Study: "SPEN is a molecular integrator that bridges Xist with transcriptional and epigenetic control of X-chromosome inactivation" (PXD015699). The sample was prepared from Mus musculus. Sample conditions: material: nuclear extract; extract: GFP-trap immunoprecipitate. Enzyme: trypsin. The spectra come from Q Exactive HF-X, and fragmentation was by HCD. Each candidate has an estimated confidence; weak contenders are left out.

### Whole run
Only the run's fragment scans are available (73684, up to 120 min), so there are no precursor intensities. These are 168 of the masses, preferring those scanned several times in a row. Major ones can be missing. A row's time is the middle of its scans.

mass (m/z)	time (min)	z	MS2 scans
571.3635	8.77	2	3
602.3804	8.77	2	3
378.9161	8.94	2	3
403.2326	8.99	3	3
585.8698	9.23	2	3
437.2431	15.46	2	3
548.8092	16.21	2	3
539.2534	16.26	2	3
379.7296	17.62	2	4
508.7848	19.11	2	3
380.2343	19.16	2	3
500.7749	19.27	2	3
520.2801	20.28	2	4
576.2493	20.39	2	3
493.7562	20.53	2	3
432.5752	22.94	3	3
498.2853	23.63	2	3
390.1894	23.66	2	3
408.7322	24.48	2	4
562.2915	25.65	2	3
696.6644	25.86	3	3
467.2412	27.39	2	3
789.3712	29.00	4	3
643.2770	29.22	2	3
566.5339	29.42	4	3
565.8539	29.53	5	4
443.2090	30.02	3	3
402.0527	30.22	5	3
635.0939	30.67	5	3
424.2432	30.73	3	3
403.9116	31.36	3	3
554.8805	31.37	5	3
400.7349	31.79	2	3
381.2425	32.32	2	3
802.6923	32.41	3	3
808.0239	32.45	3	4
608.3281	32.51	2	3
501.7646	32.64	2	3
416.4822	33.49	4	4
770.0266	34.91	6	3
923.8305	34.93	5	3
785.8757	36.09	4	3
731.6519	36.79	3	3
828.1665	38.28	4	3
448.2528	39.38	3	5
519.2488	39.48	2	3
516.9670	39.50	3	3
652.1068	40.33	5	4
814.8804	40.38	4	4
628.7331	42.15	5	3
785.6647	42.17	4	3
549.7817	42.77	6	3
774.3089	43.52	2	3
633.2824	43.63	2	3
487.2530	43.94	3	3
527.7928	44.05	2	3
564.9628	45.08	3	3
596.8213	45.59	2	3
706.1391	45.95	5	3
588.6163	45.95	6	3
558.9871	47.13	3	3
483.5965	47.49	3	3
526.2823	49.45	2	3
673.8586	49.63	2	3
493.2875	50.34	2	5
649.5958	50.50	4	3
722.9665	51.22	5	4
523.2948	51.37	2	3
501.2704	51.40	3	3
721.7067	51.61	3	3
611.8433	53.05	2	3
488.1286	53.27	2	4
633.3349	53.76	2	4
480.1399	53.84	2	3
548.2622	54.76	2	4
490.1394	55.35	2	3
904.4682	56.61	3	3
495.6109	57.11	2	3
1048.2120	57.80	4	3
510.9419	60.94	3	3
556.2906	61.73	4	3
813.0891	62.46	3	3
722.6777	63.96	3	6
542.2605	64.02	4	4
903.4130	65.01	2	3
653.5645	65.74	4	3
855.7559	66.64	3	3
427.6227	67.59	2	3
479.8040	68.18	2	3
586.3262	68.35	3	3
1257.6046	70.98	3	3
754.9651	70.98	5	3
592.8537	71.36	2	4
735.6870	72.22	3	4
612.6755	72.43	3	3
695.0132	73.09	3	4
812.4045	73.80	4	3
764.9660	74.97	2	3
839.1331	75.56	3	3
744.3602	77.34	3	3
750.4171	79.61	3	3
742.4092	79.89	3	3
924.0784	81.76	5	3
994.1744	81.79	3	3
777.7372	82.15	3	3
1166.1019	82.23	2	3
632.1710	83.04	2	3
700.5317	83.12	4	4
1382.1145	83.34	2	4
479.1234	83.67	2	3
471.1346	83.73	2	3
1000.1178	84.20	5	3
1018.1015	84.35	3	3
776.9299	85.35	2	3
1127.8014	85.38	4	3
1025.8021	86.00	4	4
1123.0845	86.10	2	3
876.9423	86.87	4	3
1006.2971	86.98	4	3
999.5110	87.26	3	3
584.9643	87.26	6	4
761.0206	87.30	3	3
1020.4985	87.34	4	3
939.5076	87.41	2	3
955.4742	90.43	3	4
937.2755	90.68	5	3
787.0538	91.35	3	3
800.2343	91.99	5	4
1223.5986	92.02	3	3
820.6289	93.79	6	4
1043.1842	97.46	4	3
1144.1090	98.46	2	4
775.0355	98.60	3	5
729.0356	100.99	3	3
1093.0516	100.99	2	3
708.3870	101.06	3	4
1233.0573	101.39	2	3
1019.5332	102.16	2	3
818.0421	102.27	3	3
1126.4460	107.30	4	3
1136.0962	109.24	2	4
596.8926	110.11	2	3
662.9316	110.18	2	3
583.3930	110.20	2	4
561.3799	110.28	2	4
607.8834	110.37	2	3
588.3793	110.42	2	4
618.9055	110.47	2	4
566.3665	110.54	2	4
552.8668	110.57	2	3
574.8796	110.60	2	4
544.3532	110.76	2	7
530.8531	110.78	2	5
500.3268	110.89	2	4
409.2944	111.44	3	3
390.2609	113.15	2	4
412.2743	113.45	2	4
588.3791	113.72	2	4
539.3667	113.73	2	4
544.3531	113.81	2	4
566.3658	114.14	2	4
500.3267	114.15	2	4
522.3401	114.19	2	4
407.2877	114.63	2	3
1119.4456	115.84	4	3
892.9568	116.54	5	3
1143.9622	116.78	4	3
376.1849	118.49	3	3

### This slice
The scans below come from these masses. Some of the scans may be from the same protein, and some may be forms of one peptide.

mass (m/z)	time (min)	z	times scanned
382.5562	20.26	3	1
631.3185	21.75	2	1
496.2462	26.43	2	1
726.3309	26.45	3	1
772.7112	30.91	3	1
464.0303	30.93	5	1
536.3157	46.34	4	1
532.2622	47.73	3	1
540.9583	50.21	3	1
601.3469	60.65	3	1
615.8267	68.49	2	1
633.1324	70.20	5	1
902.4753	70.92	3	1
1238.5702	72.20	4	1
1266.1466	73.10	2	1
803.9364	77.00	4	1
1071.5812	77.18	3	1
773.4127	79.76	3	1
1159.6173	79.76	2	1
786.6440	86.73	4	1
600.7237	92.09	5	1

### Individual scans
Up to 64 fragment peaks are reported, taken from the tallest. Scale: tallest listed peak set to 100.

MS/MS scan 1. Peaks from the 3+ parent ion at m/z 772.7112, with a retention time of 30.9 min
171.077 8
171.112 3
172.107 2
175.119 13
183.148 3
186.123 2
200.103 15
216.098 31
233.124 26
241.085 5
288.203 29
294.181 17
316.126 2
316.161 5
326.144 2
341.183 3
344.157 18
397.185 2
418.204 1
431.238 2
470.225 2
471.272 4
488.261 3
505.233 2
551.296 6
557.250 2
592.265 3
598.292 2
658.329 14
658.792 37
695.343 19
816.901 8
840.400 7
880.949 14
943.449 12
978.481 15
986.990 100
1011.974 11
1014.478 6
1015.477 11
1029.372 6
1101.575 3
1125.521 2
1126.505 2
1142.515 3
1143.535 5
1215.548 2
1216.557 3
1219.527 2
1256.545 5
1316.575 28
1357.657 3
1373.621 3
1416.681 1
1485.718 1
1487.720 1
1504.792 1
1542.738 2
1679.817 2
Peptide: SGAQPDKESTVDRLSEQGHFK (0.90)
From: E3 ubiquitin-protein ligase RBBP6 (Rbbp6, P97868)
Peak assignments:
171.077 8 n/a
171.112 3 n/a
172.107 2 int. AQ-CO
175.119 13 n/a
183.148 3 n/a
186.123 2 n/a
200.103 15 int. AQ
216.098 31 b3+
233.124 26 n/a
241.085 5 n/a
288.203 29 n/a
294.181 17 y2+
316.126 2 n/a
316.161 5 a4+
326.144 2 b4-H2O+
341.183 3 int. PDK
344.157 18 b4+
397.185 2 n/a
418.204 1 n/a
431.238 2 y3+
470.225 2 int. PDKE
471.272 4 n/a
488.261 3 y4+
505.233 2 n/a
551.296 6 y9++
557.250 2 n/a
592.265 3 n/a
598.292 2 n/a
658.329 14 n/a
658.792 37 n/a
695.343 19 n/a
816.901 8 y14++
840.400 7 n/a
880.949 14 y15++
943.449 12 b18++
978.481 15 y17-NH3++
986.990 100 y17++
1011.974 11 b19++
1014.478 6 n/a
1015.477 11 n/a
1029.372 6 n/a
1101.575 3 y9+
1125.521 2 n/a
1126.505 2 n/a
1142.515 3 n/a
1143.535 5 n/a
1215.548 2 b12+
1216.557 3 b12+ isotope
1219.527 2 n/a
1256.545 5 n/a
1316.575 28 n/a
1357.657 3 n/a
1373.621 3 n/a
1416.681 1 n/a
1485.718 1 n/a
1487.720 1 n/a
1504.792 1 n/a
1542.738 2 n/a
1679.817 2 n/a

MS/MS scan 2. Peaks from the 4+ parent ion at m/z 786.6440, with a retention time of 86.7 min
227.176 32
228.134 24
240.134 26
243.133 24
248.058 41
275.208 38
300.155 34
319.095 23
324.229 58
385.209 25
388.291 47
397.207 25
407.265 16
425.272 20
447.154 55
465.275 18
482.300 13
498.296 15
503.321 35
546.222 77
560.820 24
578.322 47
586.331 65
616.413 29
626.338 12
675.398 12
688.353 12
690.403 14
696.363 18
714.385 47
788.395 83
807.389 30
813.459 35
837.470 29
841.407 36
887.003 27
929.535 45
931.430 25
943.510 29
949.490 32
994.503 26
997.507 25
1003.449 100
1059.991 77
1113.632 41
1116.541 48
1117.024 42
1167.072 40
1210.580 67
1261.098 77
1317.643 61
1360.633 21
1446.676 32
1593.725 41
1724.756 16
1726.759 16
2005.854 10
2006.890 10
Peptide: ADLPLLTSTLLGSHM(ox)FS(-h2o)CCPEGQQLDIKK (0.60); ADLPLLTSTLLGS(-h2o)HM(ox)FSCCPEGQQLDIKK (0.20)
From: Eukaryotic translation initiation factor 2D (Eif2d, Q61211), if the peptide is right
Peak assignments, assuming the first:
227.176 32 int. LL
228.134 24 n/a
240.134 26 n/a
243.133 24 n/a
248.058 41 n/a
275.208 38 y2+
300.155 34 b3+
319.095 23 n/a
324.229 58 int. LPL
385.209 25 n/a
388.291 47 y3+
397.207 25 b4+
407.265 16 n/a
425.272 20 n/a
447.154 55 n/a
465.275 18 y8++
482.300 13 n/a
498.296 15 n/a
503.321 35 y4+
546.222 77 n/a
560.820 24 n/a
578.322 47 y10++
586.331 65 n/a
616.413 29 y5+
626.338 12 n/a
675.398 12 n/a
688.353 12 n/a
690.403 14 n/a
696.363 18 n/a
714.385 47 n/a
788.395 83 n/a
807.389 30 y22+++
813.459 35 n/a
837.470 29 n/a
841.407 36 n/a
887.003 27 n/a
929.535 45 y8+
931.430 25 y16++
943.510 29 n/a
949.490 32 n/a
994.503 26 n/a
997.507 25 n/a
1003.449 100 y18++
1059.991 77 y19++
1113.632 41 n/a
1116.541 48 y20++
1117.024 42 n/a
1167.072 40 y21++
1210.580 67 y22++
1261.098 77 y23++
1317.643 61 y24++
1360.633 21 n/a
1446.676 32 n/a
1593.725 41 n/a
1724.756 16 y15+
1726.759 16 n/a
2005.854 10 y18+
2006.890 10 n/a

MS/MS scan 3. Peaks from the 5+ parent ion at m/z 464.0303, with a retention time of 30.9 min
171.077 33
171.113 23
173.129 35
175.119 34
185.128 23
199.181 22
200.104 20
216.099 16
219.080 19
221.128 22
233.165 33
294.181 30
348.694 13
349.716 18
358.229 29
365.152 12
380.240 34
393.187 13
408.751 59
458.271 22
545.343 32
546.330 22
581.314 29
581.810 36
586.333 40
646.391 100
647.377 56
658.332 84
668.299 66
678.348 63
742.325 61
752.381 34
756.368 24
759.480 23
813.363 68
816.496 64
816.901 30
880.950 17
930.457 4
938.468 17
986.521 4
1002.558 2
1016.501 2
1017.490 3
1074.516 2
The same neutral mass as scan 1, at another charge and at about the same time. Recurring here: scan 1's b3+, y2+, y14++ and y15++.
Peptide: SGAQPDKESTVDRLSEQGHFK (0.90)
From: E3 ubiquitin-protein ligase RBBP6 (Rbbp6, P97868)
Peak assignments:
171.077 33 n/a
171.113 23 n/a
173.129 35 n/a
175.119 34 n/a
185.128 23 n/a
199.181 22 n/a
200.104 20 n/a
216.099 16 b3+
219.080 19 n/a
221.128 22 n/a
233.165 33 n/a
294.181 30 y2+
348.694 13 n/a
349.716 18 n/a
358.229 29 n/a
365.152 12 n/a
380.240 34 n/a
393.187 13 n/a
408.751 59 n/a
458.271 22 n/a
545.343 32 n/a
546.330 22 n/a
581.314 29 n/a
581.810 36 n/a
586.333 40 n/a
646.391 100 n/a
647.377 56 n/a
658.332 84 y11++
668.299 66 n/a
678.348 63 n/a
742.325 61 n/a
752.381 34 y13++
756.368 24 n/a
759.480 23 n/a
813.363 68 b8+
816.496 64 n/a
816.901 30 y14++
880.950 17 y15++
930.457 4 n/a
938.468 17 y16++
986.521 4 n/a
1002.558 2 n/a
1016.501 2 n/a
1017.490 3 n/a
1074.516 2 n/a

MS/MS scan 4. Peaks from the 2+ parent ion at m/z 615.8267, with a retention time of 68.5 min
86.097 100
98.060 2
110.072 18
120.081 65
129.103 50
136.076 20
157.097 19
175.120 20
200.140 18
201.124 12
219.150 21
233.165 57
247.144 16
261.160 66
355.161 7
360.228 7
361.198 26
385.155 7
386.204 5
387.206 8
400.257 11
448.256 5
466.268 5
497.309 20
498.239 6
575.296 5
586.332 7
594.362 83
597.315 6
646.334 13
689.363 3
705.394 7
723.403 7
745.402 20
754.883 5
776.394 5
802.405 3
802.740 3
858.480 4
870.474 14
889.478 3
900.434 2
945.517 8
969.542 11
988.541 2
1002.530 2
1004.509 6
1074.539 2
Peptide: GVESIVAVDWR (0.99)
From: Eukaryotic translation initiation factor 2D (Eif2d, Q61211)
Peak assignments:
86.097 100 Imm-L/I
98.060 2 n/a
110.072 18 n/a
120.081 65 n/a
129.103 50 a2+
136.076 20 n/a
157.097 19 b2+
175.120 20 y1+
200.140 18 n/a
201.124 12 n/a
219.150 21 n/a
233.165 57 n/a
247.144 16 n/a
261.160 66 n/a
355.161 7 b4-H2O+
360.228 7 n/a
361.198 26 y2+
385.155 7 n/a
386.204 5 n/a
387.206 8 n/a
400.257 11 n/a
448.256 5 n/a
466.268 5 n/a
497.309 20 n/a
498.239 6 n/a
575.296 5 y4+
586.332 7 n/a
594.362 83 n/a
597.315 6 n/a
646.334 13 y5+
689.363 3 n/a
705.394 7 n/a
723.403 7 n/a
745.402 20 y6+
754.883 5 n/a
776.394 5 n/a
802.405 3 n/a
802.740 3 n/a
858.480 4 y7+
870.474 14 n/a
889.478 3 n/a
900.434 2 n/a
945.517 8 y8+
969.542 11 n/a
988.541 2 n/a
1002.530 2 n/a
1004.509 6 n/a
1074.539 2 n/a
Further peaks fit a co-eluting peptide: IFVFEPPPGVK (2+), giving b2+ 261.160, b3+ 360.228, y4+ 400.257, y5+ 497.309, y6+ 594.362, y7+ 723.403, y8+ 870.474, y9+ 969.542

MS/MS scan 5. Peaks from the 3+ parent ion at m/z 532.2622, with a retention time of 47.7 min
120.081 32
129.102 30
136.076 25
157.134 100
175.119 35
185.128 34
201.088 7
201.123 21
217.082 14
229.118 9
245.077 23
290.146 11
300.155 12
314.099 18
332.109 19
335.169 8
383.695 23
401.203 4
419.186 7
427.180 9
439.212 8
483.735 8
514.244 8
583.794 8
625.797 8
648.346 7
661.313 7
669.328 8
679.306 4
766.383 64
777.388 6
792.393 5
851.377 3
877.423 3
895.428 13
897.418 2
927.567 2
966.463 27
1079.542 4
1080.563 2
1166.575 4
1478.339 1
Peptide: ALDESLAEPHLEDR (0.99)
From: Protein PML (Pml, Q60953)
Peak assignments:
120.081 32 n/a
129.102 30 n/a
136.076 25 n/a
157.134 100 a2+
175.119 35 y1+
185.128 34 b2+
201.088 7 int. AE
201.123 21 int. SL
217.082 14 int. ES
229.118 9 int. LD
245.077 23 int. DE
290.146 11 y2+
300.155 12 b3+
314.099 18 int. DES-H2O
332.109 19 int. DES
335.169 8 y5++
383.695 23 y6++
401.203 4 int. ESLA
419.186 7 y3+
427.180 9 n/a
439.212 8 y7-H2O++
483.735 8 y8++
514.244 8 n/a
583.794 8 y10++
625.797 8 n/a
648.346 7 n/a
661.313 7 n/a
669.328 8 y5+
679.306 4 n/a
766.383 64 y6+
777.388 6 n/a
792.393 5 n/a
851.377 3 n/a
877.423 3 y7-H2O+
895.428 13 y7+
897.418 2 n/a
927.567 2 n/a
966.463 27 y8+
1079.542 4 y9+
1080.563 2 n/a
1166.575 4 y10+
1478.339 1 n/a

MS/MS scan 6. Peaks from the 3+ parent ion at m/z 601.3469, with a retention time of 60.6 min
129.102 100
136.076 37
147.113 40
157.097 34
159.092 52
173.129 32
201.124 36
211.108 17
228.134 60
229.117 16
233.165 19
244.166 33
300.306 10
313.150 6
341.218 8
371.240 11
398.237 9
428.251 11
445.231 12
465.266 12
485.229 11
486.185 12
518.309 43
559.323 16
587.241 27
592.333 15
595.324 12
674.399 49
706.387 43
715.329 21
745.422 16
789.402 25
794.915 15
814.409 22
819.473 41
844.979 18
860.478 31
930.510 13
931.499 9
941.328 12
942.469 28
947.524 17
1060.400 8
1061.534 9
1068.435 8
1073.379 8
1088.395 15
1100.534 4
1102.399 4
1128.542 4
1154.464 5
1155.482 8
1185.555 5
Peptide: LSLVSLKEVEDNLKSK (0.90)
From: Kinetochore protein Nuf2 (Nuf2, Q99P69)
Peak assignments:
129.102 100 y1-H2O+
136.076 37 n/a
147.113 40 y1+
157.097 34 n/a
159.092 52 n/a
173.129 32 a2+
201.124 36 b2+
211.108 17 n/a
228.134 60 n/a
229.117 16 n/a
233.165 19 n/a
244.166 33 n/a
300.306 10 n/a
313.150 6 n/a
341.218 8 n/a
371.240 11 b7++
398.237 9 n/a
428.251 11 n/a
445.231 12 n/a
465.266 12 n/a
485.229 11 n/a
486.185 12 n/a
518.309 43 n/a
559.323 16 n/a
587.241 27 n/a
592.333 15 n/a
595.324 12 y10++
674.399 49 n/a
706.387 43 n/a
715.329 21 n/a
745.422 16 n/a
789.402 25 n/a
794.915 15 n/a
814.409 22 n/a
819.473 41 b15-H2O++
844.979 18 y15++
860.478 31 n/a
930.510 13 n/a
931.499 9 n/a
941.328 12 n/a
942.469 28 n/a
947.524 17 n/a
1060.400 8 n/a
1061.534 9 y9+
1068.435 8 n/a
1073.379 8 n/a
1088.395 15 n/a
1100.534 4 n/a
1102.399 4 n/a
1128.542 4 n/a
1154.464 5 n/a
1155.482 8 n/a
1185.555 5 n/a

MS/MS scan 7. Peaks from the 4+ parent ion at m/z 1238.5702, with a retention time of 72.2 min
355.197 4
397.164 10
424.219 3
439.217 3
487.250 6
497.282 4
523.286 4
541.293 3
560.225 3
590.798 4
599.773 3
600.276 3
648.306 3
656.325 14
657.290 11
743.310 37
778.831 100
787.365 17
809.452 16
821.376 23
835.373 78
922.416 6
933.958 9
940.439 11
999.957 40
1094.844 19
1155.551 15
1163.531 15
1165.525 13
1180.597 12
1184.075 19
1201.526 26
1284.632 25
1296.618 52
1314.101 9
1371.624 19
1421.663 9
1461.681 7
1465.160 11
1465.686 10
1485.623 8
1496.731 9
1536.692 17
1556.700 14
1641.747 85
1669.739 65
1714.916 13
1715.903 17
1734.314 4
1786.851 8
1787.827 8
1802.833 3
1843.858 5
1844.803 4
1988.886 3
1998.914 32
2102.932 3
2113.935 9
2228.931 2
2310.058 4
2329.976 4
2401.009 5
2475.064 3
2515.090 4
Peptide: MHQYRAPGEQDGDALPLGSSVDILATDDPDFTQDDQQDTRIYEK (0.90)
Peak assignments:
355.197 4 int. PLGS
397.164 10 b3+
424.219 3 n/a
439.217 3 y3+
487.250 6 n/a
497.282 4 n/a
523.286 4 n/a
541.293 3 int. PLGSSV
560.225 3 b4+
590.798 4 y9++
599.773 3 b10++
600.276 3 b10++ isotope
648.306 3 y10++
656.325 14 n/a
657.290 11 b11++
743.310 37 b13++
778.831 100 b14++
787.365 17 b6+
809.452 16 y6+
821.376 23 n/a
835.373 78 b15++
922.416 6 n/a
933.958 9 n/a
940.439 11 b17++
999.957 40 y16++
1094.844 19 y29+++
1155.551 15 n/a
1163.531 15 n/a
1165.525 13 y19++
1180.597 12 y9+
1184.075 19 n/a
1201.526 26 n/a
1284.632 25 n/a
1296.618 52 n/a
1314.101 9 y22++
1371.624 19 y23++
1421.663 9 n/a
1461.681 7 n/a
1465.160 11 n/a
1465.686 10 n/a
1485.623 8 b13+
1496.731 9 n/a
1536.692 17 y27++
1556.700 14 n/a
1641.747 85 y29++
1669.739 65 b15+
1714.916 13 n/a
1715.903 17 n/a
1734.314 4 n/a
1786.851 8 y14+
1787.827 8 n/a
1802.833 3 n/a
1843.858 5 n/a
1844.803 4 n/a
1988.886 3 n/a
1998.914 32 y16+
2102.932 3 n/a
2113.935 9 y17+
2228.931 2 y18+
2310.058 4 n/a
2329.976 4 y19+
2401.009 5 y20+
2475.064 3 n/a
2515.090 4 n/a

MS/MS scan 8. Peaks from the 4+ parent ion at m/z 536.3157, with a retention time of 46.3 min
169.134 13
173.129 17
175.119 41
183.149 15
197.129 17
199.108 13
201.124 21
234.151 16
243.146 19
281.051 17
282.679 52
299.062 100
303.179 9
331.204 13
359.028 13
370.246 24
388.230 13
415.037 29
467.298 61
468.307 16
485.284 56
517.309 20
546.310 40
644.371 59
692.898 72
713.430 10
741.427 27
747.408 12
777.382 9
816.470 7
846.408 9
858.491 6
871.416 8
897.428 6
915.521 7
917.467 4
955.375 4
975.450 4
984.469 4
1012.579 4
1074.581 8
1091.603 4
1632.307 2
Peptide: KQLPPPPPPVPPPRPLMQR (0.99)
From: E3 ubiquitin-protein ligase RBBP6 (Rbbp6, P97868)
Peak assignments:
169.134 13 int. PV-CO
173.129 17 n/a
175.119 41 y1+
183.149 15 n/a
197.129 17 int. PV
199.108 13 n/a
201.124 21 n/a
234.151 16 b4++
243.146 19 n/a
281.051 17 n/a
282.679 52 b5++
299.062 100 n/a
303.179 9 y2+
331.204 13 b6++
359.028 13 n/a
370.246 24 b3+
388.230 13 n/a
415.037 29 n/a
467.298 61 b4+
468.307 16 n/a
485.284 56 n/a
517.309 20 b10-H2O++
546.310 40 y9++
644.371 59 y11++
692.898 72 y12++
713.430 10 n/a
741.427 27 y13++
747.408 12 n/a
777.382 9 n/a
816.470 7 n/a
846.408 9 n/a
858.491 6 n/a
871.416 8 n/a
897.428 6 n/a
915.521 7 n/a
917.467 4 n/a
955.375 4 n/a
975.450 4 n/a
984.469 4 n/a
1012.579 4 n/a
1074.581 8 y9-NH3+
1091.603 4 n/a
1632.307 2 n/a

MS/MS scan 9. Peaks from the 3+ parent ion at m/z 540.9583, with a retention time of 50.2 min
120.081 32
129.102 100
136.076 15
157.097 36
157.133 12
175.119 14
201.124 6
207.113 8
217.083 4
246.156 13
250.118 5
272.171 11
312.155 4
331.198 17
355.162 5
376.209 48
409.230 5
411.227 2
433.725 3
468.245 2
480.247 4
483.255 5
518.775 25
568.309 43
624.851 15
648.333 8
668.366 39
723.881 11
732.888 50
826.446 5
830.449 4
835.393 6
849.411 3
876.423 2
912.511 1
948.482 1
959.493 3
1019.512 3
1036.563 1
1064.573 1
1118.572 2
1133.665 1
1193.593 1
Peptide: GVESIVAVDWRHPR (0.99)
From: Eukaryotic translation initiation factor 2D (Eif2d, Q61211)
Peak assignments:
120.081 32 n/a
129.102 100 a2+
136.076 15 n/a
157.097 36 b2+
157.133 12 n/a
175.119 14 y1+
201.124 6 int. SI
207.113 8 n/a
217.083 4 int. ES
246.156 13 n/a
250.118 5 n/a
272.171 11 y2+
312.155 4 n/a
331.198 17 n/a
355.162 5 b4-H2O+
376.209 48 y5++
409.230 5 y3+
411.227 2 n/a
433.725 3 y6++
468.245 2 b5-H2O+
480.247 4 int. WRH
483.255 5 y7++
518.775 25 y8++
568.309 43 y9++
624.851 15 y10++
648.333 8 n/a
668.366 39 y11++
723.881 11 b13++
732.888 50 y12++
826.446 5 n/a
830.449 4 n/a
835.393 6 n/a
849.411 3 y6-NH3+
876.423 2 n/a
912.511 1 n/a
948.482 1 y7-NH3+
959.493 3 n/a
1019.512 3 y8-NH3+
1036.563 1 n/a
1064.573 1 n/a
1118.572 2 n/a
1133.665 1 n/a
1193.593 1 n/a

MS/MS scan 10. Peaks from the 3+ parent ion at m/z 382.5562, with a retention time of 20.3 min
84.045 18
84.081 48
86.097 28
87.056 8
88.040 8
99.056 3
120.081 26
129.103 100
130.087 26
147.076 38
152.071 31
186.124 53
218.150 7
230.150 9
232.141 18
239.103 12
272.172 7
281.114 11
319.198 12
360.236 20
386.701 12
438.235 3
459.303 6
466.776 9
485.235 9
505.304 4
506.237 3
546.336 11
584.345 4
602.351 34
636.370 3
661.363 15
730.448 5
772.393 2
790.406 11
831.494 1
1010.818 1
Peptide: NVTTKPSVTAK (0.99)
From: a variant or close relative of E3 ubiquitin-protein ligase RBBP6 (Rbbp6, P97868)
Peak assignments:
84.045 18 n/a
84.081 48 Imm-K-NH3
86.097 28 n/a
87.056 8 a1+
88.040 8 n/a
99.056 3 n/a
120.081 26 n/a
129.103 100 y1-H2O+
130.087 26 y1-NH3+
147.076 38 n/a
152.071 31 n/a
186.124 53 a2+
218.150 7 y2+
230.150 9 n/a
232.141 18 n/a
239.103 12 n/a
272.172 7 n/a
281.114 11 n/a
319.198 12 y3+
360.236 20 n/a
386.701 12 n/a
438.235 3 n/a
459.303 6 n/a
466.776 9 y9++
485.235 9 n/a
505.304 4 y5+
506.237 3 n/a
546.336 11 n/a
584.345 4 y6-H2O+
602.351 34 y6+
636.370 3 n/a
661.363 15 n/a
730.448 5 y7+
772.393 2 n/a
790.406 11 n/a
831.494 1 y8+
1010.818 1 n/a

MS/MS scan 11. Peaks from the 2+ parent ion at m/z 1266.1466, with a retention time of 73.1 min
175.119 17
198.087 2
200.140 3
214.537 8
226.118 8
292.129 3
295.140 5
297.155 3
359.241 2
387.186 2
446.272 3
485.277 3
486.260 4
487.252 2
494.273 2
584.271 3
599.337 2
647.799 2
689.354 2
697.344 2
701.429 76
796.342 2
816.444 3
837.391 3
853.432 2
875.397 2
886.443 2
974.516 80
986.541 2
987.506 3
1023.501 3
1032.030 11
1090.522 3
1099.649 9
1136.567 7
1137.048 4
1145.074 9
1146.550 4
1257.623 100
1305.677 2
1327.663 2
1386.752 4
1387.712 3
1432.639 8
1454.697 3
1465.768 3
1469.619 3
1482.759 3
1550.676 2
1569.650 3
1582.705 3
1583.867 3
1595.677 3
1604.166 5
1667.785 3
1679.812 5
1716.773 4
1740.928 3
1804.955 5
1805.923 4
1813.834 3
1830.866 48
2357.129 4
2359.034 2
Peptide: NKPEDYQGGRTGEAIVDAALSALR (0.90)
From: Protein disulfide-isomerase A6 (Pdia6, Q922R8)
Peak assignments:
175.119 17 y1+
198.087 2 n/a
200.140 3 n/a
214.537 8 n/a
226.118 8 b2-NH3+
292.129 3 int. YQ
295.140 5 n/a
297.155 3 n/a
359.241 2 y3+
387.186 2 n/a
446.272 3 y4+
485.277 3 n/a
486.260 4 n/a
487.252 2 n/a
494.273 2 n/a
584.271 3 b5+
599.337 2 n/a
647.799 2 n/a
689.354 2 n/a
697.344 2 n/a
701.429 76 y7+
796.342 2 n/a
816.444 3 y8+
837.391 3 n/a
853.432 2 n/a
875.397 2 b7+
886.443 2 n/a
974.516 80 y19++
986.541 2 n/a
987.506 3 n/a
1023.501 3 y20-NH3++
1032.030 11 y20++
1090.522 3 n/a
1099.649 9 y11+
1136.567 7 y22-NH3++
1137.048 4 n/a
1145.074 9 y22++
1146.550 4 n/a
1257.623 100 precursor-NH3++
1305.677 2 n/a
1327.663 2 n/a
1386.752 4 y14+
1387.712 3 n/a
1432.639 8 b13+
1454.697 3 n/a
1465.768 3 n/a
1469.619 3 n/a
1482.759 3 n/a
1550.676 2 n/a
1569.650 3 n/a
1582.705 3 n/a
1583.867 3 n/a
1595.677 3 n/a
1604.166 5 n/a
1667.785 3 n/a
1679.812 5 n/a
1716.773 4 n/a
1740.928 3 n/a
1804.955 5 n/a
1805.923 4 n/a
1813.834 3 b17-NH3+
1830.866 48 b17+
2357.129 4 b23+
2359.034 2 n/a

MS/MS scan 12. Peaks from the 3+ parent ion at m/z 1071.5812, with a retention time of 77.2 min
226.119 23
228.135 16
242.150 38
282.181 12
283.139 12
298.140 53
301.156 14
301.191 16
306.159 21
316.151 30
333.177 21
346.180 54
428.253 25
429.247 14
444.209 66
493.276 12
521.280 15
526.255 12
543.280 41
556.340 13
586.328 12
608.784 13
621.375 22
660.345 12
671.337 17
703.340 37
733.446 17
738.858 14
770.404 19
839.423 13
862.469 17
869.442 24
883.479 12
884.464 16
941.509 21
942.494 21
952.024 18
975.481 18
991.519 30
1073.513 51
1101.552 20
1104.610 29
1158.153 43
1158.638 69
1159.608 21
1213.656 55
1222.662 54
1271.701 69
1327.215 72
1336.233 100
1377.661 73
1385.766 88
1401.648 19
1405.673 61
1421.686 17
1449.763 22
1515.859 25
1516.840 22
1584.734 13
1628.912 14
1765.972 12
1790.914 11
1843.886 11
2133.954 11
Peptide: DSLQVQVQGNQIHHLGQLLLEEYRLPGK (0.99)
From: Eukaryotic translation initiation factor 2D (Eif2d, Q61211)
Peak assignments:
226.119 23 n/a
228.135 16 n/a
242.150 38 n/a
282.181 12 n/a
283.139 12 n/a
298.140 53 b3-H2O+
301.156 14 n/a
301.191 16 y3+
306.159 21 n/a
316.151 30 b3+
333.177 21 n/a
346.180 54 n/a
428.253 25 int. SLQV
429.247 14 n/a
444.209 66 b4+
493.276 12 n/a
521.280 15 n/a
526.255 12 b5-NH3+
543.280 41 b5+
556.340 13 n/a
586.328 12 n/a
608.784 13 n/a
621.375 22 n/a
660.345 12 n/a
671.337 17 b6+
703.340 37 n/a
733.446 17 y6+
738.858 14 n/a
770.404 19 b7+
839.423 13 n/a
862.469 17 y7+
869.442 24 b16-NH3++
883.479 12 n/a
884.464 16 n/a
941.509 21 n/a
942.494 21 n/a
952.024 18 y16++
975.481 18 n/a
991.519 30 y8+
1073.513 51 n/a
1101.552 20 n/a
1104.610 29 y9+
1158.153 43 y20++
1158.638 69 n/a
1159.608 21 n/a
1213.656 55 y21-NH3++
1222.662 54 n/a
1271.701 69 y22++
1327.215 72 y23-NH3++
1336.233 100 n/a
1377.661 73 n/a
1385.766 88 n/a
1401.648 19 n/a
1405.673 61 n/a
1421.686 17 n/a
1449.763 22 n/a
1515.859 25 y13+
1516.840 22 n/a
1584.734 13 n/a
1628.912 14 y14+
1765.972 12 y15+
1790.914 11 n/a
1843.886 11 n/a
2133.954 11 n/a

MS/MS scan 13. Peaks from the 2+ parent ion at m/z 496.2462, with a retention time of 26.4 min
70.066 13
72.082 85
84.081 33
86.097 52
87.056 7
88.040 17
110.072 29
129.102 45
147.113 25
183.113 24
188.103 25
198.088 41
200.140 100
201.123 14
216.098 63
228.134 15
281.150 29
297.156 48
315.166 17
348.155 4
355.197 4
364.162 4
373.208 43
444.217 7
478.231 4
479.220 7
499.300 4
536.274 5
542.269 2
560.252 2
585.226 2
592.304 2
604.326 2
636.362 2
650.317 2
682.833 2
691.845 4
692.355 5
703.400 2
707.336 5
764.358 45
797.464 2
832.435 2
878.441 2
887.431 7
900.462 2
Peptide: NLGGNYPEK (0.99)
From: E3 ubiquitin-protein ligase RBBP6 (Rbbp6, P97868)
Peak assignments:
70.066 13 Imm-P
72.082 85 n/a
84.081 33 Imm-K-NH3
86.097 52 Imm-L/I
87.056 7 a1+
88.040 17 n/a
110.072 29 n/a
129.102 45 y1-H2O+
147.113 25 y1+
183.113 24 n/a
188.103 25 n/a
198.088 41 n/a
200.140 100 a2+
201.123 14 n/a
216.098 63 n/a
228.134 15 b2+
281.150 29 n/a
297.156 48 n/a
315.166 17 n/a
348.155 4 n/a
355.197 4 y3-H2O+
364.162 4 n/a
373.208 43 y3+
444.217 7 n/a
478.231 4 n/a
479.220 7 n/a
499.300 4 n/a
536.274 5 y4+
542.269 2 n/a
560.252 2 n/a
585.226 2 n/a
592.304 2 n/a
604.326 2 n/a
636.362 2 n/a
650.317 2 y5+
682.833 2 n/a
691.845 4 n/a
692.355 5 n/a
703.400 2 n/a
707.336 5 y6+
764.358 45 y7+
797.464 2 n/a
832.435 2 n/a
878.441 2 n/a
887.431 7 n/a
900.462 2 n/a

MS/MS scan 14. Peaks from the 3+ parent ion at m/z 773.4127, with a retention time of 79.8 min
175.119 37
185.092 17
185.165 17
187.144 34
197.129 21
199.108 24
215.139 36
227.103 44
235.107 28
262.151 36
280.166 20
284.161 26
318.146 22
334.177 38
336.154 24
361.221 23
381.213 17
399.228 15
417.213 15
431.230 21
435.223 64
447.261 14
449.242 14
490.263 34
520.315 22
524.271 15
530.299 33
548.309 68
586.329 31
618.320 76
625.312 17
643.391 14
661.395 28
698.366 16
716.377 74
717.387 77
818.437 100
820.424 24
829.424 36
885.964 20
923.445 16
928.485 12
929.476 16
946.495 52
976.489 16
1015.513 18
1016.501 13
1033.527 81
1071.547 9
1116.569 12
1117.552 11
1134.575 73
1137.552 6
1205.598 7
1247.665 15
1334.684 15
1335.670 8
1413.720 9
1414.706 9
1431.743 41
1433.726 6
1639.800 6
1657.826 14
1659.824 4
Peptide: ITSFVIPEPSLTSQTVQEVSR (0.99)
From: Eukaryotic translation initiation factor 2D (Eif2d, Q61211)
Peak assignments:
175.119 37 y1+
185.092 17 int. PS
185.165 17 n/a
187.144 34 a2+
197.129 21 b2-H2O+
199.108 24 int. PE-CO
215.139 36 b2+
227.103 44 int. PE
235.107 28 int. SF
262.151 36 y2+
280.166 20 n/a
284.161 26 b3-H2O+
318.146 22 int. TSF-H2O
334.177 38 int. SFV
336.154 24 int. TSF
361.221 23 y3+
381.213 17 n/a
399.228 15 n/a
417.213 15 n/a
431.230 21 b4-H2O+
435.223 64 int. TSFV
447.261 14 int. SFVI
449.242 14 b4+
490.263 34 y4+
520.315 22 a5+
524.271 15 int. PEPSL
530.299 33 b5-H2O+
548.309 68 b5+
586.329 31 n/a
618.320 76 y5+
625.312 17 n/a
643.391 14 n/a
661.395 28 b6+
698.366 16 n/a
716.377 74 y13++
717.387 77 y6+
818.437 100 y7+
820.424 24 y15-H2O++
829.424 36 y15++
885.964 20 y16++
923.445 16 n/a
928.485 12 y8-H2O+
929.476 16 y8-NH3+
946.495 52 y8+
976.489 16 n/a
1015.513 18 y9-H2O+
1016.501 13 y9-NH3+
1033.527 81 y9+
1071.547 9 n/a
1116.569 12 y10-H2O+
1117.552 11 y10-NH3+
1134.575 73 y10+
1137.552 6 n/a
1205.598 7 n/a
1247.665 15 y11+
1334.684 15 y12+
1335.670 8 n/a
1413.720 9 y13-H2O+
1414.706 9 y13-NH3+
1431.743 41 y13+
1433.726 6 n/a
1639.800 6 n/a
1657.826 14 y15+
1659.824 4 n/a

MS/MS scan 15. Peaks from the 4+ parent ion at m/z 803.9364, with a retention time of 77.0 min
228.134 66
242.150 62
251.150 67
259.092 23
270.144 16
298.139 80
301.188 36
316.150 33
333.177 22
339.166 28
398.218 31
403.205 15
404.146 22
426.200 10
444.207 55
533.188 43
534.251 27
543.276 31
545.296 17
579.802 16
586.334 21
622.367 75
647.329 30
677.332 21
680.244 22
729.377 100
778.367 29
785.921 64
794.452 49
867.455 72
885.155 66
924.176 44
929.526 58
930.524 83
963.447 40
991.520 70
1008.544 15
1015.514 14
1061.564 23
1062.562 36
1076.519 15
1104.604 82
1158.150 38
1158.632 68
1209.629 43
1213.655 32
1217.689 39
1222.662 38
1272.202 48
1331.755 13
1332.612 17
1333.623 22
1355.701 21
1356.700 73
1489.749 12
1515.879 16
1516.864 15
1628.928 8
The same neutral mass as scan 12, at another charge and at about the same time. The peaks in common include scan 12's b3+, b4+, b5+, y3+, y8+, y9+, y14+ and y20++.
Peptide: DSLQVQVQGNQIHHLGQLLLEEYRLPGK (0.90)
From: Eukaryotic translation initiation factor 2D (Eif2d, Q61211)
Peak assignments:
228.134 66 n/a
242.150 62 n/a
251.150 67 n/a
259.092 23 n/a
270.144 16 n/a
298.139 80 b3-H2O+
301.188 36 y3+
316.150 33 b3+
333.177 22 n/a
339.166 28 n/a
398.218 31 n/a
403.205 15 n/a
404.146 22 n/a
426.200 10 b4-H2O+
444.207 55 b4+
533.188 43 n/a
534.251 27 n/a
543.276 31 b5+
545.296 17 n/a
579.802 16 n/a
586.334 21 n/a
622.367 75 n/a
647.329 30 n/a
677.332 21 n/a
680.244 22 n/a
729.377 100 n/a
778.367 29 n/a
785.921 64 n/a
794.452 49 n/a
867.455 72 n/a
885.155 66 n/a
924.176 44 n/a
929.526 58 n/a
930.524 83 n/a
963.447 40 n/a
991.520 70 y8+
1008.544 15 n/a
1015.514 14 n/a
1061.564 23 n/a
1062.562 36 n/a
1076.519 15 n/a
1104.604 82 y9+
1158.150 38 y20++
1158.632 68 n/a
1209.629 43 n/a
1213.655 32 y21-NH3++
1217.689 39 y10+
1222.662 38 n/a
1272.202 48 n/a
1331.755 13 n/a
1332.612 17 n/a
1333.623 22 n/a
1355.701 21 n/a
1356.700 73 n/a
1489.749 12 n/a
1515.879 16 n/a
1516.864 15 n/a
1628.928 8 y14+

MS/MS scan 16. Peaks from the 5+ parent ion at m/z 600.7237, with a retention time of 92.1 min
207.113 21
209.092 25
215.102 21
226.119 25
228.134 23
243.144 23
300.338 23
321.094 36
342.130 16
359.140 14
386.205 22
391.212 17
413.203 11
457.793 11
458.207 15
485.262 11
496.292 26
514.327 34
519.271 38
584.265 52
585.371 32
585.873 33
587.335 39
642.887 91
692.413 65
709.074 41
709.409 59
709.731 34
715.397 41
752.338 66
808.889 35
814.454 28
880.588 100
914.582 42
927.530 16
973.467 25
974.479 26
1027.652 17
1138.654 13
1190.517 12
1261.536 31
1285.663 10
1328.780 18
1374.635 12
Peptide: NKPEDYQGGRTGEAIVDAALSALRQLVK (0.90)
From: Protein disulfide-isomerase A6 (Pdia6, Q922R8)
Peak assignments:
207.113 21 n/a
209.092 25 n/a
215.102 21 n/a
226.119 25 b2-NH3+
228.134 23 n/a
243.144 23 b2+
300.338 23 n/a
321.094 36 n/a
342.130 16 int. PED
359.140 14 n/a
386.205 22 n/a
391.212 17 n/a
413.203 11 n/a
457.793 11 y8++
458.207 15 n/a
485.262 11 n/a
496.292 26 n/a
514.327 34 y9++
519.271 38 n/a
584.265 52 b5+
585.371 32 y11++
585.873 33 y11++ isotope
587.335 39 n/a
642.887 91 y12++
692.413 65 y13++
709.074 41 y21+++
709.409 59 y21+++ isotope
709.731 34 n/a
715.397 41 n/a
752.338 66 b14++
808.889 35 b15++
814.454 28 n/a
880.588 100 n/a
914.582 42 y8+
927.530 16 n/a
973.467 25 n/a
974.479 26 n/a
1027.652 17 y9+
1138.654 13 n/a
1190.517 12 n/a
1261.536 31 n/a
1285.663 10 n/a
1328.780 18 n/a
1374.635 12 n/a

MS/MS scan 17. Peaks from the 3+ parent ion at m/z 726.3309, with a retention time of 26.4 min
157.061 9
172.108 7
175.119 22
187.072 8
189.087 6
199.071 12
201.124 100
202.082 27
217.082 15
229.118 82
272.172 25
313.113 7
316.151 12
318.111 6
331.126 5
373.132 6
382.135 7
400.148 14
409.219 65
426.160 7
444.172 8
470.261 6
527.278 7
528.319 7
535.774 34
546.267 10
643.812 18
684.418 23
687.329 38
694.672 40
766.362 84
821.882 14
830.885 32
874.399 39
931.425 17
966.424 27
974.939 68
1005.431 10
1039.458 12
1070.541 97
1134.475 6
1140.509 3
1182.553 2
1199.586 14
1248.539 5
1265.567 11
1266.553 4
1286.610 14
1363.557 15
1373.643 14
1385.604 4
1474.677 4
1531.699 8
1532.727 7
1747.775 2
Peptide: VESNSEGTSSEPCADRPNAVK (0.99)
From: POU domain, class 5, transcription factor 1 (Pou5f1, P20263)
Peak assignments:
157.061 9 n/a
172.108 7 n/a
175.119 22 n/a
187.072 8 int. EG
189.087 6 int. TS
199.071 12 int. ES-H2O
201.124 100 a2+
202.082 27 int. SN
217.082 15 int. ES
229.118 82 b2+
272.172 25 n/a
313.113 7 int. ESN-H2O
316.151 12 b3+
318.111 6 n/a
331.126 5 int. ESN
373.132 6 n/a
382.135 7 n/a
400.148 14 n/a
409.219 65 n/a
426.160 7 n/a
444.172 8 n/a
470.261 6 n/a
527.278 7 n/a
528.319 7 y5+
535.774 34 y10++
546.267 10 n/a
643.812 18 y12++
684.418 23 y6+
687.329 38 y13++
694.672 40 n/a
766.362 84 y15++
821.882 14 y16-H2O++
830.885 32 y16++
874.399 39 y17++
931.425 17 y18++
966.424 27 n/a
974.939 68 y19++
1005.431 10 n/a
1039.458 12 y20++
1070.541 97 y10+
1134.475 6 n/a
1140.509 3 n/a
1182.553 2 y11-NH3+
1199.586 14 y11+
1248.539 5 n/a
1265.567 11 n/a
1266.553 4 n/a
1286.610 14 y12+
1363.557 15 n/a
1373.643 14 y13+
1385.604 4 n/a
1474.677 4 y14+
1531.699 8 y15+
1532.727 7 n/a
1747.775 2 y17+

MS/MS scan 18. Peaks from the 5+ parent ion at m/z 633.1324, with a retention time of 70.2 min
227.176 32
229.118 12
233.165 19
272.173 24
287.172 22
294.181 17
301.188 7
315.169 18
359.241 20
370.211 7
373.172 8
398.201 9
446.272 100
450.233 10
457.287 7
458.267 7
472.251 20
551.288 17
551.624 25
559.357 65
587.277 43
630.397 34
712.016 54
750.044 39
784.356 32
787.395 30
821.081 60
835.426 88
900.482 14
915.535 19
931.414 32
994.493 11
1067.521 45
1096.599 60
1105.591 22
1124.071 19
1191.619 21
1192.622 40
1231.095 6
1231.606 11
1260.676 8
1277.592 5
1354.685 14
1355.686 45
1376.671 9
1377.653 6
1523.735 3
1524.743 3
Peptide: IFGANKNKPEDYQGGRTGEAIVDAALSALR (0.90)
From: Protein disulfide-isomerase A6 (Pdia6, Q922R8)
Peak assignments:
227.176 32 n/a
229.118 12 n/a
233.165 19 a2+
272.173 24 n/a
287.172 22 n/a
294.181 17 n/a
301.188 7 n/a
315.169 18 n/a
359.241 20 y3+
370.211 7 n/a
373.172 8 n/a
398.201 9 n/a
446.272 100 y4+
450.233 10 n/a
457.287 7 n/a
458.267 7 y9++
472.251 20 n/a
551.288 17 n/a
551.624 25 n/a
559.357 65 y5+
587.277 43 n/a
630.397 34 y6+
712.016 54 b20+++
750.044 39 n/a
784.356 32 n/a
787.395 30 n/a
821.081 60 b23+++
835.426 88 n/a
900.482 14 n/a
915.535 19 y9+
931.414 32 n/a
994.493 11 n/a
1067.521 45 b20++
1096.599 60 n/a
1105.591 22 n/a
1124.071 19 b21++
1191.619 21 n/a
1192.622 40 n/a
1231.095 6 b23++
1231.606 11 b23++ isotope
1260.676 8 n/a
1277.592 5 n/a
1354.685 14 n/a
1355.686 45 n/a
1376.671 9 n/a
1377.653 6 n/a
1523.735 3 n/a
1524.743 3 n/a
Further peaks fit a co-eluting peptide: VASDIWKPVLSIDAEPR (3+), giving y2+ 272.173, b4+ 373.172, y4+ 472.251, y5+ 587.277, y7+ 787.395, y8+ 900.482, y10+ 1096.599

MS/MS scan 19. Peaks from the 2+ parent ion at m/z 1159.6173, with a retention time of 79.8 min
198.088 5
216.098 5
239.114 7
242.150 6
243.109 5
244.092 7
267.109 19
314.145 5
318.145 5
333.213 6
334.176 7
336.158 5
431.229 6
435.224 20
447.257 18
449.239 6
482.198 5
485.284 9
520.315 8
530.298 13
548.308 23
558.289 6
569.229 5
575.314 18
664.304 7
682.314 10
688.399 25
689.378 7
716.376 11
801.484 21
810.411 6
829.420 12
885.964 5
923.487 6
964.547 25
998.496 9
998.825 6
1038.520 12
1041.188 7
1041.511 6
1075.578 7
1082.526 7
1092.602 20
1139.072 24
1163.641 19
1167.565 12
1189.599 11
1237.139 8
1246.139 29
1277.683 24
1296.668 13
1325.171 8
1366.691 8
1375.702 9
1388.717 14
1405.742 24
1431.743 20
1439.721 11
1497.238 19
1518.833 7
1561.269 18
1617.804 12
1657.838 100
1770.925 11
The same neutral mass as scan 14, in a different charge state and at about the same time. Shared peaks include that scan's b4+, b5+, y13+, y13++, y15+, y15++ and y16++.
Peptide: ITSFVIPEPSLTSQTVQEVSR (0.60)
From: Eukaryotic translation initiation factor 2D (Eif2d, Q61211), if the peptide is right
Peak assignments:
198.088 5 n/a
216.098 5 n/a
239.114 7 n/a
242.150 6 n/a
243.109 5 n/a
244.092 7 n/a
267.109 19 n/a
314.145 5 n/a
318.145 5 int. TSF-H2O
333.213 6 n/a
334.176 7 int. SFV
336.158 5 int. TSF
431.229 6 b4-H2O+
435.224 20 int. TSFV
447.257 18 int. SFVI
449.239 6 b4+
482.198 5 n/a
485.284 9 n/a
520.315 8 a5+
530.298 13 b5-H2O+
548.308 23 b5+
558.289 6 n/a
569.229 5 n/a
575.314 18 n/a
664.304 7 n/a
682.314 10 n/a
688.399 25 n/a
689.378 7 n/a
716.376 11 y13++
801.484 21 n/a
810.411 6 n/a
829.420 12 y15++
885.964 5 y16++
923.487 6 n/a
964.547 25 n/a
998.496 9 n/a
998.825 6 n/a
1038.520 12 n/a
1041.188 7 n/a
1041.511 6 n/a
1075.578 7 n/a
1082.526 7 n/a
1092.602 20 n/a
1139.072 24 n/a
1163.641 19 n/a
1167.565 12 n/a
1189.599 11 n/a
1237.139 8 n/a
1246.139 29 n/a
1277.683 24 n/a
1296.668 13 n/a
1325.171 8 n/a
1366.691 8 n/a
1375.702 9 n/a
1388.717 14 n/a
1405.742 24 n/a
1431.743 20 y13+
1439.721 11 n/a
1497.238 19 n/a
1518.833 7 n/a
1561.269 18 n/a
1617.804 12 n/a
1657.838 100 y15+
1770.925 11 y16+

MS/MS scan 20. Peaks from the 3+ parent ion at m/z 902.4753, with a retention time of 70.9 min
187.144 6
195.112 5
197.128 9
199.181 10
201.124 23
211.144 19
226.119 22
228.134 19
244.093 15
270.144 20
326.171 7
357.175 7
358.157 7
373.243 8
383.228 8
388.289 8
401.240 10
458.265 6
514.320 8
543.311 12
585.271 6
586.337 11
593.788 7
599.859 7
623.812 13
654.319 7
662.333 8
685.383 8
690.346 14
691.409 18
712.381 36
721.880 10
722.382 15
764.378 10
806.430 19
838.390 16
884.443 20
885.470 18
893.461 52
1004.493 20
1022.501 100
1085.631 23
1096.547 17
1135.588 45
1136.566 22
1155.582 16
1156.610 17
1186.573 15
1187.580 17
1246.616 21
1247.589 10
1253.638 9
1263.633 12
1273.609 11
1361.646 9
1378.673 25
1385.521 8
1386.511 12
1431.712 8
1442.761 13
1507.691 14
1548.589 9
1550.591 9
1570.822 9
Peptide: LSSLLKESLNLEDQIESDSSELKK (0.99)
From: Kinetochore protein Nuf2 (Nuf2, Q99P69)
Peak assignments:
187.144 6 n/a
195.112 5 n/a
197.128 9 n/a
199.181 10 n/a
201.124 23 b2+
211.144 19 n/a
226.119 22 n/a
228.134 19 int. LN
244.093 15 int. DQ
270.144 20 b3-H2O+
326.171 7 n/a
357.175 7 int. NLE
358.157 7 n/a
373.243 8 a4+
383.228 8 b4-H2O+
388.289 8 y3+
401.240 10 b4+
458.265 6 int. LKES
514.320 8 b5+
543.311 12 b10++
585.271 6 n/a
586.337 11 n/a
593.788 7 n/a
599.859 7 b11++
623.812 13 y11-NH3++
654.319 7 n/a
662.333 8 n/a
685.383 8 n/a
690.346 14 n/a
691.409 18 y6+
712.381 36 n/a
721.880 10 b13++
722.382 15 b13++ isotope
764.378 10 n/a
806.430 19 y7+
838.390 16 n/a
884.443 20 n/a
885.470 18 n/a
893.461 52 y8+
1004.493 20 y9-H2O+
1022.501 100 y9+
1085.631 23 b10+
1096.547 17 y19++
1135.588 45 y10+
1136.566 22 n/a
1155.582 16 n/a
1156.610 17 n/a
1186.573 15 n/a
1187.580 17 n/a
1246.616 21 y11-NH3+
1247.589 10 n/a
1253.638 9 n/a
1263.633 12 y11+
1273.609 11 n/a
1361.646 9 y12-NH3+
1378.673 25 y12+
1385.521 8 n/a
1386.511 12 n/a
1431.712 8 n/a
1442.761 13 b13+
1507.691 14 y13+
1548.589 9 n/a
1550.591 9 n/a
1570.822 9 b14+

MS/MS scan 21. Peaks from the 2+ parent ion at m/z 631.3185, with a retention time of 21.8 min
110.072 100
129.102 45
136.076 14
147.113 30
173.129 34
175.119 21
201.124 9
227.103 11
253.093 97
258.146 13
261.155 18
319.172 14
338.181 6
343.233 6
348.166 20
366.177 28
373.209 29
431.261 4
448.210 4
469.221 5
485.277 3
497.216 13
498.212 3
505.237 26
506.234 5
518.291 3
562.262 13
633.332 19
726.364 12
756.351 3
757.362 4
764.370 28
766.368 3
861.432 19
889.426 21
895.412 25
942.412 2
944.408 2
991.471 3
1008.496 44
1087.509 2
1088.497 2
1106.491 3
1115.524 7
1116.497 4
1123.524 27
Peptide: NRNLGGNYPEK (0.99)
From: E3 ubiquitin-protein ligase RBBP6 (Rbbp6, P97868)
Peak assignments:
110.072 100 n/a
129.102 45 y1-H2O+
136.076 14 Imm-Y
147.113 30 y1+
173.129 34 n/a
175.119 21 n/a
201.124 9 n/a
227.103 11 n/a
253.093 97 n/a
258.146 13 y2-H2O+
261.155 18 n/a
319.172 14 n/a
338.181 6 n/a
343.233 6 n/a
348.166 20 n/a
366.177 28 n/a
373.209 29 y3+
431.261 4 n/a
448.210 4 n/a
469.221 5 n/a
485.277 3 n/a
497.216 13 n/a
498.212 3 n/a
505.237 26 n/a
506.234 5 n/a
518.291 3 n/a
562.262 13 n/a
633.332 19 n/a
726.364 12 b7+
756.351 3 n/a
757.362 4 n/a
764.370 28 n/a
766.368 3 n/a
861.432 19 a8+
889.426 21 b8+
895.412 25 n/a
942.412 2 n/a
944.408 2 n/a
991.471 3 y9+
1008.496 44 n/a
1087.509 2 n/a
1088.497 2 n/a
1106.491 3 n/a
1115.524 7 b10+
1116.497 4 n/a
1123.524 27 n/a
Further peaks fit a co-eluting peptide: HDLMMKGEGSR (2+), giving y1+ 175.119, b2+ 253.093, y3+ 319.172, b3+ 366.177, b4+ 497.216, y5+ 505.237, y6+ 633.332, b6+ 756.351, y7+ 764.370, y8+ 895.412, b8+ 942.412, y9+ 1008.496, y10+ 1123.524

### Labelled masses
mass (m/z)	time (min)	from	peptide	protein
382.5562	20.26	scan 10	NVTTKPSVTAK	a variant or close relative of Rbbp6
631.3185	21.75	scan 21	NRNLGGNYPEK	Rbbp6
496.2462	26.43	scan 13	NLGGNYPEK	Rbbp6
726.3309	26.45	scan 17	VESNSEGTSSEPCADRPNAVK	Pou5f1
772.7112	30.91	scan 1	SGAQPDKESTVDRLSEQGHFK	Rbbp6
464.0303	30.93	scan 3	SGAQPDKESTVDRLSEQGHFK	Rbbp6
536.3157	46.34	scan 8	KQLPPPPPPVPPPRPLMQR	Rbbp6
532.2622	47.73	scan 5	ALDESLAEPHLEDR	Pml
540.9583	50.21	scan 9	GVESIVAVDWRHPR	Eif2d
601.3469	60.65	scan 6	LSLVSLKEVEDNLKSK	Nuf2
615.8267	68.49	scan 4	GVESIVAVDWR	Eif2d
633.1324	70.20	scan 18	IFGANKNKPEDYQGGRTGEAIVDAALSALR	Pdia6
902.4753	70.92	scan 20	LSSLLKESLNLEDQIESDSSELKK	Nuf2
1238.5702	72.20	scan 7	MHQYRAPGEQDGDALPLGSSVDILATDDPDFTQDDQQDTRIYEK	-
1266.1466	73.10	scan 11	NKPEDYQGGRTGEAIVDAALSALR	Pdia6
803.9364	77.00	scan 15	DSLQVQVQGNQIHHLGQLLLEEYRLPGK	Eif2d
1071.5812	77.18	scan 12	DSLQVQVQGNQIHHLGQLLLEEYRLPGK	Eif2d
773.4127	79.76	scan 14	ITSFVIPEPSLTSQTVQEVSR	Eif2d
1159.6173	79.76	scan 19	ITSFVIPEPSLTSQTVQEVSR (uncertain)	Eif2d, if the peptide is right
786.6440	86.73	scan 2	ADLPLLTSTLLGSHM(ox)FS(-h2o)CCPEGQQLDIKK (uncertain)	Eif2d, if the peptide is right
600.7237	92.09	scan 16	NKPEDYQGGRTGEAIVDAALSALRQLVK	Pdia6

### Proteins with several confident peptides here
- Scans 1, 3, 8, 10, 13 and 21: 5 peptides of E3 ubiquitin-protein ligase RBBP6 (Rbbp6, P97868) or of its close relatives.
- Scans 4, 9, 12, 14 and 15: 4 peptides of Eukaryotic translation initiation factor 2D (Eif2d, Q61211). These scans cover residues 325-359 and 529-556 of its 570 residues. Scans 2 and 19 may belong here too.
- Scans 6 and 20: 2 peptides of Kinetochore protein Nuf2 (Nuf2, Q99P69). These scans cover residues 228-243 and 310-333 of its 463 residues.
- Scans 11, 16 and 18: 3 peptides of Protein disulfide-isomerase A6 (Pdia6, Q922R8). These scans cover residues 103-136 of its 440 residues.